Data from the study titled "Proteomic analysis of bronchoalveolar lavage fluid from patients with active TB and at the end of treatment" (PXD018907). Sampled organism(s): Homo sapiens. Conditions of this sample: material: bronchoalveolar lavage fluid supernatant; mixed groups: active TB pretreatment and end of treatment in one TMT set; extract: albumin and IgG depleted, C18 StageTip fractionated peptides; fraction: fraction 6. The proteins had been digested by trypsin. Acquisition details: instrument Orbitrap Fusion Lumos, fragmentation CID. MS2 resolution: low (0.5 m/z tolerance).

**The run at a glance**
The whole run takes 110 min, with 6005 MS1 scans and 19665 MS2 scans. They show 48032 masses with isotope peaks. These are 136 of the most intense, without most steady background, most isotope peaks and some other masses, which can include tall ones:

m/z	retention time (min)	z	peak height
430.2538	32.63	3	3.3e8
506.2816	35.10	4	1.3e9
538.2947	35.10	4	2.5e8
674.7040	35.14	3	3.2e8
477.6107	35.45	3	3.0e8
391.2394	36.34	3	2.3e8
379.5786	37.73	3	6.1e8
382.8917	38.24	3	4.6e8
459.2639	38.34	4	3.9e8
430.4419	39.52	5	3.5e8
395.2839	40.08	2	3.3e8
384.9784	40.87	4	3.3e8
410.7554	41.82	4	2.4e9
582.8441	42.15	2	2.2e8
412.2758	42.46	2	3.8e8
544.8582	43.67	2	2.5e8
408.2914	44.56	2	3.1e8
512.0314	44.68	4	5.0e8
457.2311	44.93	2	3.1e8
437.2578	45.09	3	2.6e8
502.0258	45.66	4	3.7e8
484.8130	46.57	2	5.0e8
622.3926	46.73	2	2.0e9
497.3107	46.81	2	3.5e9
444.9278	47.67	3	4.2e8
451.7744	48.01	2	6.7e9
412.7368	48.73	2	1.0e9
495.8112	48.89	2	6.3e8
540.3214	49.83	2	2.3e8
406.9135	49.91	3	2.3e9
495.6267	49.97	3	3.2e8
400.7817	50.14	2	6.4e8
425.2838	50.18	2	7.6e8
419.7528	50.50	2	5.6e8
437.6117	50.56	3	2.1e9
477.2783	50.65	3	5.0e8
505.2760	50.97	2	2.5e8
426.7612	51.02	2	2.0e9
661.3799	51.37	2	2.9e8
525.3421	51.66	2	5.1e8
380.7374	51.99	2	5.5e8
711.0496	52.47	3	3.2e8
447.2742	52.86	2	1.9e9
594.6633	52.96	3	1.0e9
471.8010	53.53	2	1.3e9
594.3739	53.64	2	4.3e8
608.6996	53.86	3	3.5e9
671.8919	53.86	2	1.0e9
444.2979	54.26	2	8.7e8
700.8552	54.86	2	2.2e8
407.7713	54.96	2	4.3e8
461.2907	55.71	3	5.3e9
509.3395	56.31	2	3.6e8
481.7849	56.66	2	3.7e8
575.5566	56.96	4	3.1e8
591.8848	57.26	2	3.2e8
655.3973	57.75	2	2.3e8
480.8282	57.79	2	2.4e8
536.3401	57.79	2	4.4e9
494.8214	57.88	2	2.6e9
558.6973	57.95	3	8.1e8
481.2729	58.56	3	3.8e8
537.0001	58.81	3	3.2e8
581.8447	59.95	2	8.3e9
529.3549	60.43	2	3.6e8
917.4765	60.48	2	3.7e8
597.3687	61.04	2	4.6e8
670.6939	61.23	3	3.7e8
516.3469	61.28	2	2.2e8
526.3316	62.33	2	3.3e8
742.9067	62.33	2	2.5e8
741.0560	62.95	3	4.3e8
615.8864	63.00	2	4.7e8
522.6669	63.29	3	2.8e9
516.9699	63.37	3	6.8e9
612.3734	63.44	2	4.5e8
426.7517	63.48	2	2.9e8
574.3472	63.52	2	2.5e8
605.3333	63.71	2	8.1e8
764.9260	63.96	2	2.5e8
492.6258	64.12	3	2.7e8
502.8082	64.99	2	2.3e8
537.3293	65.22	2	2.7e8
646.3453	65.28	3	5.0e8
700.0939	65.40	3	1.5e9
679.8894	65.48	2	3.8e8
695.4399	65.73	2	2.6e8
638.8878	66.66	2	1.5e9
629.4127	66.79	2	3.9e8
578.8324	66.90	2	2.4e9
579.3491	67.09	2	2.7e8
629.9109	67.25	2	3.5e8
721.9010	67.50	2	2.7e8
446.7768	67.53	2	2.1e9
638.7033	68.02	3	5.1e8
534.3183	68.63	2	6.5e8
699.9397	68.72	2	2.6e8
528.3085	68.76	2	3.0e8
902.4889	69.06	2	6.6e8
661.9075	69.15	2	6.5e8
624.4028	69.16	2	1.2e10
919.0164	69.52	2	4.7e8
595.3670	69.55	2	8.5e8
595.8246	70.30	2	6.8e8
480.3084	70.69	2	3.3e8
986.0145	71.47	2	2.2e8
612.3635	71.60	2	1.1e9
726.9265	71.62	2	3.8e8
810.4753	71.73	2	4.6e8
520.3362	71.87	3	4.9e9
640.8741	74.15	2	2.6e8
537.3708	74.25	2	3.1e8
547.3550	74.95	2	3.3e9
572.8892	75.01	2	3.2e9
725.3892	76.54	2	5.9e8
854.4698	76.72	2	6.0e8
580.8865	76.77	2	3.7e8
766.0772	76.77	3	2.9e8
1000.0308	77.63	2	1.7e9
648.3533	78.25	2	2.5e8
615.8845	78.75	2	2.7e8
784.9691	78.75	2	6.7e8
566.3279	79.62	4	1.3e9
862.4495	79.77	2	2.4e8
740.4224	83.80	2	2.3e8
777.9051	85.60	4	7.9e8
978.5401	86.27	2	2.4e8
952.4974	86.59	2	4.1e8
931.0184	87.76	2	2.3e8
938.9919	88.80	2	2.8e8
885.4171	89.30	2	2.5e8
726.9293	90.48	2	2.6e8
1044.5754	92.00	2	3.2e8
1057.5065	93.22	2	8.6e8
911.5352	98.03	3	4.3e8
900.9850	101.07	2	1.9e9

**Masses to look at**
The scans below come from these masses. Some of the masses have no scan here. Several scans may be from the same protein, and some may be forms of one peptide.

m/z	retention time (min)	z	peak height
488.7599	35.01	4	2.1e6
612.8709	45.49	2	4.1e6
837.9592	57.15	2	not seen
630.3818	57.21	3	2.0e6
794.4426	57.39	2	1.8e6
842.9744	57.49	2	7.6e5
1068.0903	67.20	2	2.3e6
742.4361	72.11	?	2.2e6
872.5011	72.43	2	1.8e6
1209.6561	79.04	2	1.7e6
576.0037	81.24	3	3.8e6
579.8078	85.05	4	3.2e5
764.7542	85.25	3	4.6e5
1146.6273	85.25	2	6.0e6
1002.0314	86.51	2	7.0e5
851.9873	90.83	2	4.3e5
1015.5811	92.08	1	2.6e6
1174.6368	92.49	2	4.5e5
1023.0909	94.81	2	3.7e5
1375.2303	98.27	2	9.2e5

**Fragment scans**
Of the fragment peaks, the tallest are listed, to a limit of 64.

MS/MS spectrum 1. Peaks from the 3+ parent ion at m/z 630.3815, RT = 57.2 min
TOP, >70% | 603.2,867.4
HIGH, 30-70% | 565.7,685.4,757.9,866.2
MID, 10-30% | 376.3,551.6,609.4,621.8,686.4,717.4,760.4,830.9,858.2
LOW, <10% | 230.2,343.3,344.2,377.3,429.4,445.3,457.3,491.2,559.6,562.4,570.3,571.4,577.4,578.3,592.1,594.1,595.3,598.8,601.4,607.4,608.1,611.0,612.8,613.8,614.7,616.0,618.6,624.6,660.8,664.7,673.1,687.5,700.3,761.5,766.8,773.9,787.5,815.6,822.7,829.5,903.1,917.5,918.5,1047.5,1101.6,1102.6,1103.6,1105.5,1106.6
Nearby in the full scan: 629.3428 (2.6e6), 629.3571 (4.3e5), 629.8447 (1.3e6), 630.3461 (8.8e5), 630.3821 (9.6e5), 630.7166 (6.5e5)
Interpreted peaks: 344.2 is b1 | 376.3 is y1 | 377.3 is y1 13C | 429.4 is a2 | 457.3 is b2 | 562.4 is y3 | 565.7 is b6++ | 570.3 is b3 | 603.2 is y7++ | 685.4 is b4 | 686.4 is b4 13C | 717.4 is y9++ | 760.4 is y5 | 761.5 is y5 13C | 773.9 is y10++
Candidate sequences:
1. [+229.1629]-NILDSK[+229.1629]PTAN[+0.9840]K[+229.1629] (secure, 98%)

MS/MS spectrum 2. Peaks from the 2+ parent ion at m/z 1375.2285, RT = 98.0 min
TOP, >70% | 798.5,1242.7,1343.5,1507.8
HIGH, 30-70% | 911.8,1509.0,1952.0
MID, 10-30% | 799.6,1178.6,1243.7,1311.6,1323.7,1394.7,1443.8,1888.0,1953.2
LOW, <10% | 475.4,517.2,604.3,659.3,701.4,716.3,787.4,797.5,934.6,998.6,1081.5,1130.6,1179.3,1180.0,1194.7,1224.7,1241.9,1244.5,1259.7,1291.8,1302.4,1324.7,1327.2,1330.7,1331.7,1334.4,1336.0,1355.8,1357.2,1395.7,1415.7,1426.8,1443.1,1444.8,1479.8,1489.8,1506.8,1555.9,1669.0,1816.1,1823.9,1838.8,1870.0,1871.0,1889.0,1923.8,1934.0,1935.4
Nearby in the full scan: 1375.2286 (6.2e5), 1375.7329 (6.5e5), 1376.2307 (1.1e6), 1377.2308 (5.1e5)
Interpreted peaks: 475.4 is y2 | 517.2 is b3 | 604.3 is y3 | 659.3 is b5 | 701.4 is y4 | 716.3 is b6 | 787.4 is b7 | 798.5 is y5 | 799.6 is y5 13C | 911.8 is y6 | 934.6 is b8 | 998.6 is y7 | 1081.5 is b9 | 1194.7 is b10 | 1224.7 is y9-H2O | 1242.7 is y9 | 1243.7 is y9 13C | 1323.7 is b11 | 1324.7 is b11 13C | 1355.8 is y10 | 1394.7 is b12 | 1395.7 is b12 13C | 1426.8 is y11 | 1479.8 is a13 | 1489.8 is b13-H2O | 1507.8 is b13 | 1509.0 is b13 13C | 1555.9 is y12 | 1669.0 is y13 | 1816.1 is y14 | 1838.8 is b16 | 1934.0 is b17-H2O | 1952.0 is b17
Candidate sequences:
1. [+229.1629]-GTEAAGAM[+15.9949]FLEAIPM[+15.9949]SIPPEVK[+229.1629] (secure, 99%)

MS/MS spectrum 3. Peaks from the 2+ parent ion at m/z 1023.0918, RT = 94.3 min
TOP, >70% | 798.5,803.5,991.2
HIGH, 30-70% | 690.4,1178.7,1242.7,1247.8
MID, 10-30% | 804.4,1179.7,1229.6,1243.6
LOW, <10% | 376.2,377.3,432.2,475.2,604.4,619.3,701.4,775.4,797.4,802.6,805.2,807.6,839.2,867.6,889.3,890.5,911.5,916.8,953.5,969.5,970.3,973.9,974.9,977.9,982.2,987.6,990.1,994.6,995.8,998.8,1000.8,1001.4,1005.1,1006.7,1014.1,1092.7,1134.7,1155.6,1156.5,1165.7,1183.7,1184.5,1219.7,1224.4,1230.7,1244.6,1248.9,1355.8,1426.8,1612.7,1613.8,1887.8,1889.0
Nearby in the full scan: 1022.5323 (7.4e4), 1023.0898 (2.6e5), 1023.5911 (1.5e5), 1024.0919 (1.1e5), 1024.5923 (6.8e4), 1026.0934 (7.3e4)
Relative to scan 2, the neutral mass is about 704.27 Da lighter. Shared peaks include that scan's y2, y3, y4, y5, y6, y9, y10 and y11. Shifted by that mass: scan 2's b9 to 377.3 (b1 here), b11 to 619.3 (b3 here), b12 to 690.4 (b4 here), b13 to 803.5 (b5 here), b16 to 1134.7 (b8 here).
Interpreted peaks: 376.2 is y1 | 377.3 is b1 | 475.2 is y2 | 604.4 is y3 | 619.3 is b3 | 690.4 is b4 | 701.4 is y4 | 798.5 is y5 | 803.5 is b5 | 804.4 is b5 13C | 911.5 is y6 | 1014.1 is precursor-H2O++ | 1134.7 is b8 | 1219.7 is a9 | 1229.6 is b9-H2O | 1242.7 is y9 | 1243.6 is y9 13C | 1247.8 is b9 | 1248.9 is b9 13C | 1355.8 is y10 | 1426.8 is y11
Candidate sequences:
1. [+229.1629]-FLEAIPM[+15.9949]SIPPEVK[+229.1629] (probable, 90%)
2. [+229.1629]-FLEAIP[+15.9949]MSIPPEVK[+229.1629] (outside chance, 10%)

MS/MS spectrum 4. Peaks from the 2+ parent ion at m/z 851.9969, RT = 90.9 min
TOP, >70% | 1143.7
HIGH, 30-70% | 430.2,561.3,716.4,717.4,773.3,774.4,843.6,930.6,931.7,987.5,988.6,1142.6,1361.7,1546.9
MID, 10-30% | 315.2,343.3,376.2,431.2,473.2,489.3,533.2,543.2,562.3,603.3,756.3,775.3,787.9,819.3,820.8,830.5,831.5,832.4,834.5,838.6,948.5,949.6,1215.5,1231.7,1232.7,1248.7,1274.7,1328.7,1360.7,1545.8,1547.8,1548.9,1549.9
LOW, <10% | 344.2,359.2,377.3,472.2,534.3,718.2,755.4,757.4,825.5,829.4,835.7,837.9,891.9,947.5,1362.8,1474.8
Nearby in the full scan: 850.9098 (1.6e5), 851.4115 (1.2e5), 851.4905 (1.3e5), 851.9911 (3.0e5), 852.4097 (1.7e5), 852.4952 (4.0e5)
Interpreted peaks: no assignments
Candidate sequences: unknown

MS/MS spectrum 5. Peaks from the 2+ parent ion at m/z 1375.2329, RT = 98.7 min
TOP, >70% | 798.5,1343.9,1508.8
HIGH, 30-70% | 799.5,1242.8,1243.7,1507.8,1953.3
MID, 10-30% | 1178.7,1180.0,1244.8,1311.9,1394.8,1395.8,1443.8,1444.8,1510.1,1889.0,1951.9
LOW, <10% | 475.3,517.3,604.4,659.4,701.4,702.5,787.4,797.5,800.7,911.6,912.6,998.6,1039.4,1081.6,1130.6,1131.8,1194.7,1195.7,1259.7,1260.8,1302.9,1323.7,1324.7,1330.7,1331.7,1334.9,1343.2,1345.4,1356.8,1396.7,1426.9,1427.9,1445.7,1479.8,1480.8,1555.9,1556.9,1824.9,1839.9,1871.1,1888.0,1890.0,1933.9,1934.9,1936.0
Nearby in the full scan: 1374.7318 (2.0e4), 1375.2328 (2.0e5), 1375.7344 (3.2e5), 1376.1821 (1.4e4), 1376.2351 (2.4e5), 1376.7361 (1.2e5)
The same precursor as scan 2. Recurring here: scan 2's y3, y4, y5, y6, y7, y9, y11 and y12.
Interpreted peaks: 475.3 is y2 | 517.3 is b3 | 604.4 is y3 | 659.4 is b5 | 701.4 is y4 | 702.5 is y4 13C | 787.4 is b7 | 798.5 is y5 | 799.5 is y5 13C | 911.6 is y6 | 998.6 is y7 | 1194.7 is b10 | 1242.8 is y9 | 1243.7 is y9 13C | 1323.7 is b11 | 1324.7 is b11 13C | 1394.8 is b12 | 1395.8 is b12 13C | 1426.9 is y11 | 1427.9 is y11 13C | 1479.8 is a13 | 1507.8 is b13 | 1555.9 is y12 | 1556.9 is y12 13C | 1933.9 is b17-H2O | 1934.9 is b17-NH3 | 1936.0 is b17-NH3 13C | 1951.9 is b17
Candidate sequences:
1. [+229.1629]-GTEAAGAM[+15.9949]FLEAIPM[+15.9949]SIPPEVK[+229.1629] (secure, 99%)

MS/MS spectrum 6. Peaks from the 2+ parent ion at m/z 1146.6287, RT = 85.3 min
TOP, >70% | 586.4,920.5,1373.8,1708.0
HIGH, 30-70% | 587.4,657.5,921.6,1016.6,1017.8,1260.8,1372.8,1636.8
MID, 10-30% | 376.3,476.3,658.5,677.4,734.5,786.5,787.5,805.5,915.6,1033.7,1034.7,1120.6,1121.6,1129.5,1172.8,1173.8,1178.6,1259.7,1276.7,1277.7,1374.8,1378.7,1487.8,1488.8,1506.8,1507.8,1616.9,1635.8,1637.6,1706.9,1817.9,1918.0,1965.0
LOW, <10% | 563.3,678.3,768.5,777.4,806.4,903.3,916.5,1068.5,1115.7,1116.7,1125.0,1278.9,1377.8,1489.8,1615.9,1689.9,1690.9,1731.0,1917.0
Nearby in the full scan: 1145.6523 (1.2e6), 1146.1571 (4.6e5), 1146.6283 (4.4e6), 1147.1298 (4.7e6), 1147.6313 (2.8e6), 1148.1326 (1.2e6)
Interpreted peaks: 376.3 is y1 | 476.3 is b2 | 563.3 is b3 | 586.4 is y3 | 587.4 is y3 13C | 657.5 is y4 | 658.5 is y4 13C | 677.4 is b4 | 678.3 is b4 13C | 734.5 is b5 | 768.5 is y5-H2O | 777.4 is a6 | 786.5 is y5 | 805.5 is b6 | 806.4 is b6 13C | 903.3 is b7-NH3 | 915.6 is y6 | 916.5 is y6 13C | 920.5 is b7 | 921.6 is b7 13C | 1016.6 is y7 | 1017.8 is y7 13C | 1033.7 is b8 | 1034.7 is b8 13C | 1115.7 is y8 | 1120.6 is b9 | 1121.6 is b9 13C | 1172.8 is y9 | 1259.7 is y10 | 1276.7 is b11 | 1372.8 is y11 | 1377.8 is b12 | 1487.8 is y12 | 1488.8 is b13-H2O | 1506.8 is b13 | 1615.9 is y14 | 1635.8 is b14 | 1689.9 is b15-NH3 | 1690.9 is b15-NH3 13C | 1706.9 is b15 | 1917.0 is b17
Candidate sequences:
1. [+229.1629]-VFSNGADLSGVTEEAPLK[+229.1629] (secure, 99%)

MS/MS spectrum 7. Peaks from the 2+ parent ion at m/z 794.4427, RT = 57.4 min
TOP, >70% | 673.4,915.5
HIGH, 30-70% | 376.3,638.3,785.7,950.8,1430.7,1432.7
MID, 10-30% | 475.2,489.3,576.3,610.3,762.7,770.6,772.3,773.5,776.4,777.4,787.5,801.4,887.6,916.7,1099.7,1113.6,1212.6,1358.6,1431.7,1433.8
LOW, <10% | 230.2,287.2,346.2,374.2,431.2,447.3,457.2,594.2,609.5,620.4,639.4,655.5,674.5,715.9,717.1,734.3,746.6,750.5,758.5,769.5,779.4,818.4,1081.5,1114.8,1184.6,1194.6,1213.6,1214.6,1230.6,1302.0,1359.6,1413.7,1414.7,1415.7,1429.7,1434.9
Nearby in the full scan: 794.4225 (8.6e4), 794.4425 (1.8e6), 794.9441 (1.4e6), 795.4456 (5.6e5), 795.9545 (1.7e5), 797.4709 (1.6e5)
Interpreted peaks: 287.2 is b1 | 346.2 is a2 | 374.2 is b2 | 376.3 is y1 | 447.3 is a3 | 457.2 is b3-H2O | 475.2 is b3 | 489.3 is y2 | 576.3 is y3 | 610.3 is a4 | 620.4 is b4-H2O | 638.3 is b4 | 639.4 is b4 13C | 655.5 is y4-H2O | 673.4 is y4 | 674.5 is y4 13C | 769.5 is y5-H2O | 770.6 is y5-NH3 | 785.7 is precursor-H2O++ | 787.5 is y5 | 801.4 is b5 | 915.5 is b6 | 950.8 is y6 | 1081.5 is b8-H2O | 1113.6 is y7 | 1184.6 is a9 | 1194.6 is b9-H2O | 1212.6 is b9 | 1213.6 is b9 13C | 1214.6 is y8
Candidate sequences:
1. [+229.1629]-GSTYYNPSLK[+229.1629] (secure, 99%)

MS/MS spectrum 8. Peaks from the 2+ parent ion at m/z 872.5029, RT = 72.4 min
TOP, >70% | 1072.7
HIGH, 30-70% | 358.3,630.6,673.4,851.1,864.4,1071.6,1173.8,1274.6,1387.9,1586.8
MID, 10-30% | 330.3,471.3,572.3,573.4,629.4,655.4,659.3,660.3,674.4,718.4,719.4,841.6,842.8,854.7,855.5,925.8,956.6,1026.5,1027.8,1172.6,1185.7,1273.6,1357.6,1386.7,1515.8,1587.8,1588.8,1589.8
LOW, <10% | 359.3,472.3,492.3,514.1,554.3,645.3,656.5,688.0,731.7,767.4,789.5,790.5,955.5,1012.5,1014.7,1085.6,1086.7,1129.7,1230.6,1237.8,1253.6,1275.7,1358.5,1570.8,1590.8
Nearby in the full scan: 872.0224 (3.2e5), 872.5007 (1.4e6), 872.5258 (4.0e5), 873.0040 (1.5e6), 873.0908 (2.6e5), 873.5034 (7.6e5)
Interpreted peaks: 330.3 is a1 | 358.3 is b1 | 359.3 is b1 13C | 471.3 is b2 | 472.3 is b2 13C | 554.3 is b3-H2O | 572.3 is b3 | 573.4 is b3 13C | 645.3 is a4 | 655.4 is b4-H2O | 673.4 is b4 | 718.4 is y6 | 789.5 is y7 | 841.6 is b6 | 842.8 is b6 13C | 864.4 is precursor-NH3++ | 955.5 is b7 | 1026.5 is b8 | 1071.6 is y10 | 1172.6 is y11 | 1273.6 is y12 | 1386.7 is y13
Candidate sequences:
1. [+229.1629]-QLTTPANAPIGLYR (secure, 99%)

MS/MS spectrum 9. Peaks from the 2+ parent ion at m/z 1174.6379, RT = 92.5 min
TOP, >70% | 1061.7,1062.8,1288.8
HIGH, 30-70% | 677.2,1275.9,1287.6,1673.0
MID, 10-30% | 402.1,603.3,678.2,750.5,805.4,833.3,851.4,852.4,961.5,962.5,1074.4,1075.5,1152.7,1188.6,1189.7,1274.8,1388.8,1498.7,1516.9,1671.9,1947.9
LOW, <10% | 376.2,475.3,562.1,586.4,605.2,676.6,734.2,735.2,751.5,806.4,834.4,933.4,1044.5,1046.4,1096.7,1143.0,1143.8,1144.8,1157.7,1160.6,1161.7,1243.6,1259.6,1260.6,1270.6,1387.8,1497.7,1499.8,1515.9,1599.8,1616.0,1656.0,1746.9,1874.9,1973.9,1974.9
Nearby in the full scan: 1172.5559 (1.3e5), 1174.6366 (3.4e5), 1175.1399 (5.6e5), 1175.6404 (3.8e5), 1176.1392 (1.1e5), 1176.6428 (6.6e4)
Interpreted peaks: 376.2 is y1 | 402.1 is b2 | 475.3 is y2 | 562.1 is b3 | 586.4 is y3-NH3 | 603.3 is y3 | 677.2 is b4 | 678.2 is b4 13C | 734.2 is b5 | 735.2 is b5 13C | 750.5 is y4 | 751.5 is y4 13C | 805.4 is a6 | 833.3 is b6 | 851.4 is y5 | 852.4 is y5 13C | 933.4 is a7 | 961.5 is b7 | 962.5 is b7 13C | 1046.4 is a8 | 1061.7 is y7 | 1074.4 is b8 | 1188.6 is b9 | 1259.6 is a10 | 1270.6 is b10-NH3 | 1274.8 is y9 | 1287.6 is b10 | 1387.8 is y10 | 1497.7 is b12 | 1515.9 is y11 | 1671.9 is y13
Candidate sequences:
1. [+229.1629]-GDC[+57.0215]DGVQINVPITFQVK[+229.1629] (secure, 99%)

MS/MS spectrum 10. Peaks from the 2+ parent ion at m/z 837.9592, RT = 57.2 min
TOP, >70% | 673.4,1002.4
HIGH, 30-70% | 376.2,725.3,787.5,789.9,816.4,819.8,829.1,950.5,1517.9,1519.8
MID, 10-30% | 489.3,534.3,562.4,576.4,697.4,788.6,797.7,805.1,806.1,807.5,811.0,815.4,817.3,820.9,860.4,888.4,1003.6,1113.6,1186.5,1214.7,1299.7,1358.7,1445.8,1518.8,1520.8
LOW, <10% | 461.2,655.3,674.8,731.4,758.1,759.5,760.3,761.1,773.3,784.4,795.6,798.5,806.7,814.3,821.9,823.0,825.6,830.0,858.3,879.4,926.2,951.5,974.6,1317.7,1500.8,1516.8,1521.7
Compared with scan 7, this peptide measures about 87.03 Da heavier. Shared peaks include scan 7's y1, y2, y3, y4, y5, y6, y7 and y8. Moved by the same mass: scan 7's b2 to 461.2 (b3 here), b3 to 562.4 (b4 here), b4 to 725.3 (b5 here), b5 to 888.4 (b6 here), b6 to 1002.4 (b7 here).
Interpreted peaks: 376.2 is y1 | 461.2 is b3 | 489.3 is y2 | 534.3 is a4 | 562.4 is b4 | 576.4 is y3 | 655.3 is y4-H2O | 673.4 is y4 | 725.3 is b5 | 787.5 is y5 | 788.6 is y5 13C | 829.1 is precursor-H2O++ | 860.4 is a6 | 888.4 is b6 | 950.5 is y6 | 951.5 is y6 13C | 1002.4 is b7 | 1003.6 is b7 13C | 1113.6 is y7 | 1186.5 is b9 | 1214.7 is y8 | 1299.7 is b10 | 1358.7 is y10
Candidate sequences:
1. [+229.1629]-SGSTYYNPSLK[+229.1629] (secure, 99%)

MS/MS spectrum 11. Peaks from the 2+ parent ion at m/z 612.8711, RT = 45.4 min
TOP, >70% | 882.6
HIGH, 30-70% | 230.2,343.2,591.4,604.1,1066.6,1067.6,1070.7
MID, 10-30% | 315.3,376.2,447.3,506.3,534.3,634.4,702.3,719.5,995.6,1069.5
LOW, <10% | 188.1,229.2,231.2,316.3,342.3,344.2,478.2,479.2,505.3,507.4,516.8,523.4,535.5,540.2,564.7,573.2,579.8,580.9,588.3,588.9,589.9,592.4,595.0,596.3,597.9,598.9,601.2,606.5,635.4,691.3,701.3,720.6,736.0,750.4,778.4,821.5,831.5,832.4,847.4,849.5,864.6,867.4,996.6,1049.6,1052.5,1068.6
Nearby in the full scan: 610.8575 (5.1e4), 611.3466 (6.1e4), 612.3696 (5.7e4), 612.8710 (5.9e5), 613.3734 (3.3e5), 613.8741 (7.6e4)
Interpreted peaks: 315.3 is a1 | 343.2 is b1 | 376.2 is y1 | 447.3 is y2 | 478.2 is a2 | 506.3 is b2 | 507.4 is b2 13C | 534.3 is y3 | 591.4 is y4 | 592.4 is y4 13C | 604.1 is precursor-H2O++ | 606.5 is a3 | 634.4 is b3 | 635.4 is b3 13C | 691.3 is b4 | 702.3 is y5-NH3 | 719.5 is y5 | 720.6 is y5 13C | 750.4 is a5 | 778.4 is b5 | 831.5 is b6-H2O | 849.5 is b6 | 882.6 is y6
Candidate sequences:
1. [+229.1629]-IYQGSAK[+229.1629] (secure, 99%)

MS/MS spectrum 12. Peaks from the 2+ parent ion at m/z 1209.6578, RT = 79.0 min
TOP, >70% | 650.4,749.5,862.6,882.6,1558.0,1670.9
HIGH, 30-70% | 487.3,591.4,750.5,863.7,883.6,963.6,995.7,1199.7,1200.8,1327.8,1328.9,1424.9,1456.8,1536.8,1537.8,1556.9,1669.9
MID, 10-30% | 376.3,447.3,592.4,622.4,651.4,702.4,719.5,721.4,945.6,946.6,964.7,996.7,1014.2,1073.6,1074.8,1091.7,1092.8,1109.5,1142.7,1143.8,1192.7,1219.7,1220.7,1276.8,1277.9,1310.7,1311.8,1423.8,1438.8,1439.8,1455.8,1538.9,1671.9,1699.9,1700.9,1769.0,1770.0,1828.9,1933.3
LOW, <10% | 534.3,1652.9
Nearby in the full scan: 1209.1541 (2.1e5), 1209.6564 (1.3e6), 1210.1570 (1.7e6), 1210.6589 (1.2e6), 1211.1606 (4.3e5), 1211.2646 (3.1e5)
Compared with scan 11, the neutral mass is about 1193.57 Da heavier. Shared peaks include that scan's y1, y2, y3, y4, y5 and y6. Shifted by that mass: scan 11's b1 to 1536.8 (b11 here), b2 to 1699.9 (b12 here).
Interpreted peaks: 376.3 is y1 | 447.3 is y2 | 487.3 is b2 | 534.3 is y3 | 591.4 is y4 | 592.4 is y4 13C | 622.4 is a3 | 650.4 is b3 | 651.4 is b3 13C | 702.4 is y5-NH3 | 719.5 is y5 | 721.4 is a4 | 749.5 is b4 | 750.5 is b4 13C | 862.6 is b5 | 863.7 is b5 13C | 882.6 is y6 | 883.6 is y6 13C | 945.6 is b6-H2O | 963.6 is b6 | 964.7 is b6 13C | 995.7 is y7 | 996.7 is y7 13C | 1073.6 is b7-H2O | 1091.7 is b7 | 1142.7 is y8 | 1199.7 is y9 | 1200.8 is precursor-H2O++ | 1219.7 is b8 | 1276.8 is b9 | 1310.7 is y10-NH3 | 1327.8 is y10 | 1423.8 is b10 | 1438.8 is y11-NH3 | 1439.8 is y11-NH3 13C | 1455.8 is y11 | 1536.8 is b11 | 1556.9 is y12 | 1652.9 is y13-NH3 | 1669.9 is y13 | 1699.9 is b12 | 1769.0 is y14
Candidate sequences:
1. [+229.1629]-QEYVLTQQGFIYQGSAK[+229.1629] (secure, 99%)

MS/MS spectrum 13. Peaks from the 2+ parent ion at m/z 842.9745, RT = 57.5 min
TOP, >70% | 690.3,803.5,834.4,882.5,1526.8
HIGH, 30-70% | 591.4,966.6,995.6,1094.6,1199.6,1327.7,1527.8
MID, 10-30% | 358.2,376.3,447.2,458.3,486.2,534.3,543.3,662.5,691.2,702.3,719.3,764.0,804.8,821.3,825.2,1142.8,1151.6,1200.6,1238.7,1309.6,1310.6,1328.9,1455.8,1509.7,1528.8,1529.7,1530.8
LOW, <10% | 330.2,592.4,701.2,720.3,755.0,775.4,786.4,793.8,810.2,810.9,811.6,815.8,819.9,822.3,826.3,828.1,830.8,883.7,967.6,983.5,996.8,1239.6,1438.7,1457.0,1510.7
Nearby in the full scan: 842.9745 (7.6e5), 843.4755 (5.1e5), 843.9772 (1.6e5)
Compared with scan 11, this peptide measures about 460.21 Da heavier. Recurring here: scan 11's y1, y2, y3, y4, y5 and y6. Moved by the same mass: that scan's b1 to 803.5 (b5 here), b2 to 966.6 (b6 here), b3 to 1094.6 (b7 here), b4 to 1151.6 (b8 here), b5 to 1238.7 (b9 here).
Interpreted peaks: 330.2 is a1 | 358.2 is b1 | 376.3 is y1 | 447.2 is y2 | 458.3 is a2 | 486.2 is b2 | 534.3 is y3 | 543.3 is b3 | 591.4 is y4 | 592.4 is y4 13C | 662.5 is a4 | 690.3 is b4 | 691.2 is b4 13C | 702.3 is y5-NH3 | 719.3 is y5 | 720.3 is y5 13C | 786.4 is b5-NH3 | 803.5 is b5 | 834.4 is precursor-H2O++ | 882.5 is y6 | 883.7 is y6 13C | 966.6 is b6 | 967.6 is b6 13C | 995.6 is y7 | 996.8 is y7 13C | 1094.6 is b7 | 1142.8 is y8 | 1151.6 is b8 | 1199.6 is y9 | 1200.6 is y9 13C | 1238.7 is b9 | 1239.6 is b9 13C | 1309.6 is b10 | 1310.6 is b10 13C | 1327.7 is y10 | 1328.9 is y10 13C
Candidate sequences:
1. [+229.1629]-QQGFIYQGSAK[+229.1629] (secure, 99%)

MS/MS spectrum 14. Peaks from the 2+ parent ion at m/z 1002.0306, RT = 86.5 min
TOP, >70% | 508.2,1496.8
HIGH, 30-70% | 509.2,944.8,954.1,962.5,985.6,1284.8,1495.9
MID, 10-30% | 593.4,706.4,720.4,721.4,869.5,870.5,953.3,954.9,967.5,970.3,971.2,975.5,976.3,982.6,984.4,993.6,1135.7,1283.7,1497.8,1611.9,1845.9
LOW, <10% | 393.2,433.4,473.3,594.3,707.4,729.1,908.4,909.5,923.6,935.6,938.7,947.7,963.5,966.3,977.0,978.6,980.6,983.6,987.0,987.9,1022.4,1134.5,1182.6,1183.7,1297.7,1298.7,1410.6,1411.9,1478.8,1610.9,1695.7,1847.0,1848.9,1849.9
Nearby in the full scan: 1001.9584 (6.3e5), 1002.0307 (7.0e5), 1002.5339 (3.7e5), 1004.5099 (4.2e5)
Interpreted peaks: 393.2 is b1 | 433.4 is y2 | 508.2 is b2 | 509.2 is b2 13C | 593.4 is y3 | 594.3 is y3 13C | 706.4 is y4 | 707.4 is y4 13C | 720.4 is b4 | 721.4 is b4 13C | 869.5 is y5 | 908.4 is b6 | 982.6 is y6 | 1134.5 is b8 | 1182.6 is y8 | 1283.7 is y9 | 1297.7 is b9 | 1410.6 is b10 | 1478.8 is y11-NH3 | 1495.9 is y11 | 1610.9 is y12
Candidate sequences:
1. [+229.1629]-YDPDTSIIYLC[+57.0215]GK[+229.1629] (secure, 99%)

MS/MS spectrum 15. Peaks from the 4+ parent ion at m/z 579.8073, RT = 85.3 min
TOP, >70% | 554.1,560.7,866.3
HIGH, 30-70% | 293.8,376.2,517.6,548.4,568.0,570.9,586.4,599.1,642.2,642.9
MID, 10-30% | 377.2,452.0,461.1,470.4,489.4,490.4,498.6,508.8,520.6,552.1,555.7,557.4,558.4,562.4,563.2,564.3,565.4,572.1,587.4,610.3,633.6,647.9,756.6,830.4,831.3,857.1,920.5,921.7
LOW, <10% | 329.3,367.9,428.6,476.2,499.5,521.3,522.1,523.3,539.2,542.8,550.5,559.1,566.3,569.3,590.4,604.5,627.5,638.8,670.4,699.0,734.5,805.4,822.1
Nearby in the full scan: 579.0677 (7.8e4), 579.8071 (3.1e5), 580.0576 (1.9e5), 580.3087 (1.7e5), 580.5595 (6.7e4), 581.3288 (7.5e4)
Against scan 6, the neutral mass is about 23.96 Da heavier. Shared peaks include scan 6's b5, b6, b7, y1 and y3.
Interpreted peaks: 293.8 is y3++ | 329.3 is b1 | 376.2 is y1 | 377.2 is y1 13C | 470.4 is y6++ | 489.4 is y2 | 490.4 is y2 13C | 560.7 is b9++ | 569.3 is y3-NH3 | 586.4 is y3 | 587.4 is y3 13C | 599.1 is y9++ | 638.8 is b11++ | 642.2 is y10++ | 699.0 is y11++ | 734.5 is b5 | 756.6 is y12++ | 805.4 is b6 | 830.4 is b14++ | 857.1 is b15-H2O++ | 866.3 is b15++ | 920.5 is b7
Candidate sequences:
1. [+229.1629]-VFSNGADLSGVTEEAPLK[+229.1629] with an aluminium ion in place of three protons (+23.958 Da); the site is not settled (probable, 90%)

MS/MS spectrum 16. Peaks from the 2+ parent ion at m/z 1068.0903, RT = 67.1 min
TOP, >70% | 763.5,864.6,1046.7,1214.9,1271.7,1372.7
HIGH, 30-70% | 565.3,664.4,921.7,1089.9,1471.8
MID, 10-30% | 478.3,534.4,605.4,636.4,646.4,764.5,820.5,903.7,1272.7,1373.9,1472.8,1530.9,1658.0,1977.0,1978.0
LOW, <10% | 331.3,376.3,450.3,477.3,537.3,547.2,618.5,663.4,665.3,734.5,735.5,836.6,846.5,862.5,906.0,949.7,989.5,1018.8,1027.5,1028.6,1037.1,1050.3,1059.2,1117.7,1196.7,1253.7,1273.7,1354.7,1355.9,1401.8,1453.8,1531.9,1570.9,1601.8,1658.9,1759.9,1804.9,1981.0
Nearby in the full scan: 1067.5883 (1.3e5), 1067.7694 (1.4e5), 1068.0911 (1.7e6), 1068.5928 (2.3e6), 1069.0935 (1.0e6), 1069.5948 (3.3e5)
Interpreted peaks: 331.3 is b1 | 376.3 is y1 | 450.3 is a2 | 477.3 is y2 | 478.3 is b2 | 534.4 is y3 | 537.3 is a3 | 547.2 is b3-H2O | 565.3 is b3 | 605.4 is y4 | 636.4 is y11++ or a4 | 646.4 is b4-H2O | 664.4 is b4 | 665.3 is b4 13C | 734.5 is y5 | 763.5 is b5 | 764.5 is b5 13C | 820.5 is y15-H2O++ | 836.6 is a6 | 846.5 is b6-H2O | 862.5 is y6 | 864.6 is b6 | 903.7 is b7-H2O | 921.7 is b7 | 949.7 is y7 | 1018.8 is b8 | 1028.6 is y8-H2O | 1046.7 is y8 | 1059.2 is precursor-H2O++ | 1089.9 is b9 | 1117.7 is y9 | 1196.7 is y10-H2O | 1214.9 is y10 | 1253.7 is y11-H2O | 1271.7 is y11 | 1272.7 is y11 13C | 1354.7 is y12-H2O | 1355.9 is y12-H2O 13C | 1372.7 is y12 | 1373.9 is y12 13C | 1401.8 is b12 | 1453.8 is y13-H2O | 1471.8 is y13 | 1472.8 is y13 13C | 1530.9 is b13 | 1531.9 is b13 13C | 1570.9 is y14 | 1601.8 is b14 | 1658.0 is y15 | 1658.9 is b15 | 1759.9 is b16 | 1804.9 is y16
Candidate sequences:
1. [+229.1629]-TFSVVTGPAPSQEAGTK[+229.1629] (secure, 99%)

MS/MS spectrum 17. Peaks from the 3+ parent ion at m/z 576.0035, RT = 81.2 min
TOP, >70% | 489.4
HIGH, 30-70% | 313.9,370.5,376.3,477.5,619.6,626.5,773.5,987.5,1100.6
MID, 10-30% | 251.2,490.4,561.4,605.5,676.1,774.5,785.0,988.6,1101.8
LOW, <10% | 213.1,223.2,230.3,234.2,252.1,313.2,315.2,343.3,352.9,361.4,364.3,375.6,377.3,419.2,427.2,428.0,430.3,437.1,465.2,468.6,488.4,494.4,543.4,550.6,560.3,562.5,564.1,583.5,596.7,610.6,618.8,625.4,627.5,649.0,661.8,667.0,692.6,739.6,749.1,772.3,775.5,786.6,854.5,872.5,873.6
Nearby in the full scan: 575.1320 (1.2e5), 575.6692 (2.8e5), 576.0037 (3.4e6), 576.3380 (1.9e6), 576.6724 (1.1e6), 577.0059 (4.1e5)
Interpreted peaks: 313.9 is y3++ | 343.3 is b1 | 370.5 is y4++ | 376.3 is y1 | 377.3 is y1 13C | 430.3 is b2 | 477.5 is y6++ | 489.4 is y2 | 490.4 is y2 13C | 494.4 is b7++ | 561.4 is b3 | 562.5 is b3 13C | 583.5 is y8++ | 619.6 is b9++ | 626.5 is y3 | 627.5 is y3 13C | 676.1 is b10++ | 692.6 is y10++ | 739.6 is y4 | 773.5 is b5 | 774.5 is b5 13C | 872.5 is b6 | 873.6 is b6 13C | 987.5 is b7 | 988.6 is b7 13C | 1100.6 is b8 | 1101.8 is b8 13C
Candidate sequences:
1. [+229.1629]-ISMPDVDLHLK[+229.1629] (secure, 99%)

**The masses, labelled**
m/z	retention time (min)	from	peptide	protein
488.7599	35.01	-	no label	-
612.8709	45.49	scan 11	[+229.1629]-IYQGSAK[+229.1629]	TGM2
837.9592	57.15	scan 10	[+229.1629]-SGSTYYNPSLK[+229.1629]	IGHV4-28 (or a close relative)
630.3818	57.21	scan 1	[+229.1629]-NILDSK[+229.1629]PTAN[+0.9840]K[+229.1629]	CORO1C
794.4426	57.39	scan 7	[+229.1629]-GSTYYNPSLK[+229.1629]	IGHV4-28 (or a close relative)
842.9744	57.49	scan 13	[+229.1629]-QQGFIYQGSAK[+229.1629]	TGM2
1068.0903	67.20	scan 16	[+229.1629]-TFSVVTGPAPSQEAGTK[+229.1629]	TGM2
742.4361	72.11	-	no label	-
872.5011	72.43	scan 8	[+229.1629]-QLTTPANAPIGLYR	TGM2
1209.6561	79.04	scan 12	[+229.1629]-QEYVLTQQGFIYQGSAK[+229.1629]	TGM2
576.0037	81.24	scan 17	[+229.1629]-ISMPDVDLHLK[+229.1629]	AHNAK
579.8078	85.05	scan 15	[+229.1629]-VFSNGADLSGVTEEAPLK[+229.1629] with an aluminium ion in place of three protons (+23.958 Da); the site is not settled	SERPINA1
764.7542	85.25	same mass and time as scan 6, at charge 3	[+229.1629]-VFSNGADLSGVTEEAPLK[+229.1629]	SERPINA1
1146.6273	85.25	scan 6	[+229.1629]-VFSNGADLSGVTEEAPLK[+229.1629]	SERPINA1
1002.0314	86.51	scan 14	[+229.1629]-YDPDTSIIYLC[+57.0215]GK[+229.1629]	CORO1C
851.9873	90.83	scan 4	no label	-
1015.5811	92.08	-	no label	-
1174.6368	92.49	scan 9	[+229.1629]-GDC[+57.0215]DGVQINVPITFQVK[+229.1629]	ITGB2
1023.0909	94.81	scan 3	[+229.1629]-FLEAIPM[+15.9949]SIPPEVK[+229.1629] (site uncertain)	SERPINA1
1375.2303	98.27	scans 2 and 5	[+229.1629]-GTEAAGAM[+15.9949]FLEAIPM[+15.9949]SIPPEVK[+229.1629]	SERPINA1

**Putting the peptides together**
- Scans 1 and 14: 2 peptides of Coronin-1C (CORO1C, Q9ULV4). These scans cover residues 273-285 and 408-418 of its 474 residues.
- Scans 2, 3, 5, 6 and 15: 3 peptides of Alpha-1-antitrypsin (SERPINA1, P01009). These scans cover residues 335-352 and 368-389 of its 418 residues.
- Scans 7 and 10: 2 peptides of Immunoglobulin heavy variable 4-28 (IGHV4-28, A0A0C4DH34). These scans cover residues 74-84 of its 117 residues. Each could also come from a close relative.
- Scans 8, 11, 12, 13 and 16: 5 peptides of Protein-glutamine gamma-glutamyltransferase 2 (TGM2, P21980). These scans cover residues 58-74, 103-116 and 157-173 of its 687 residues.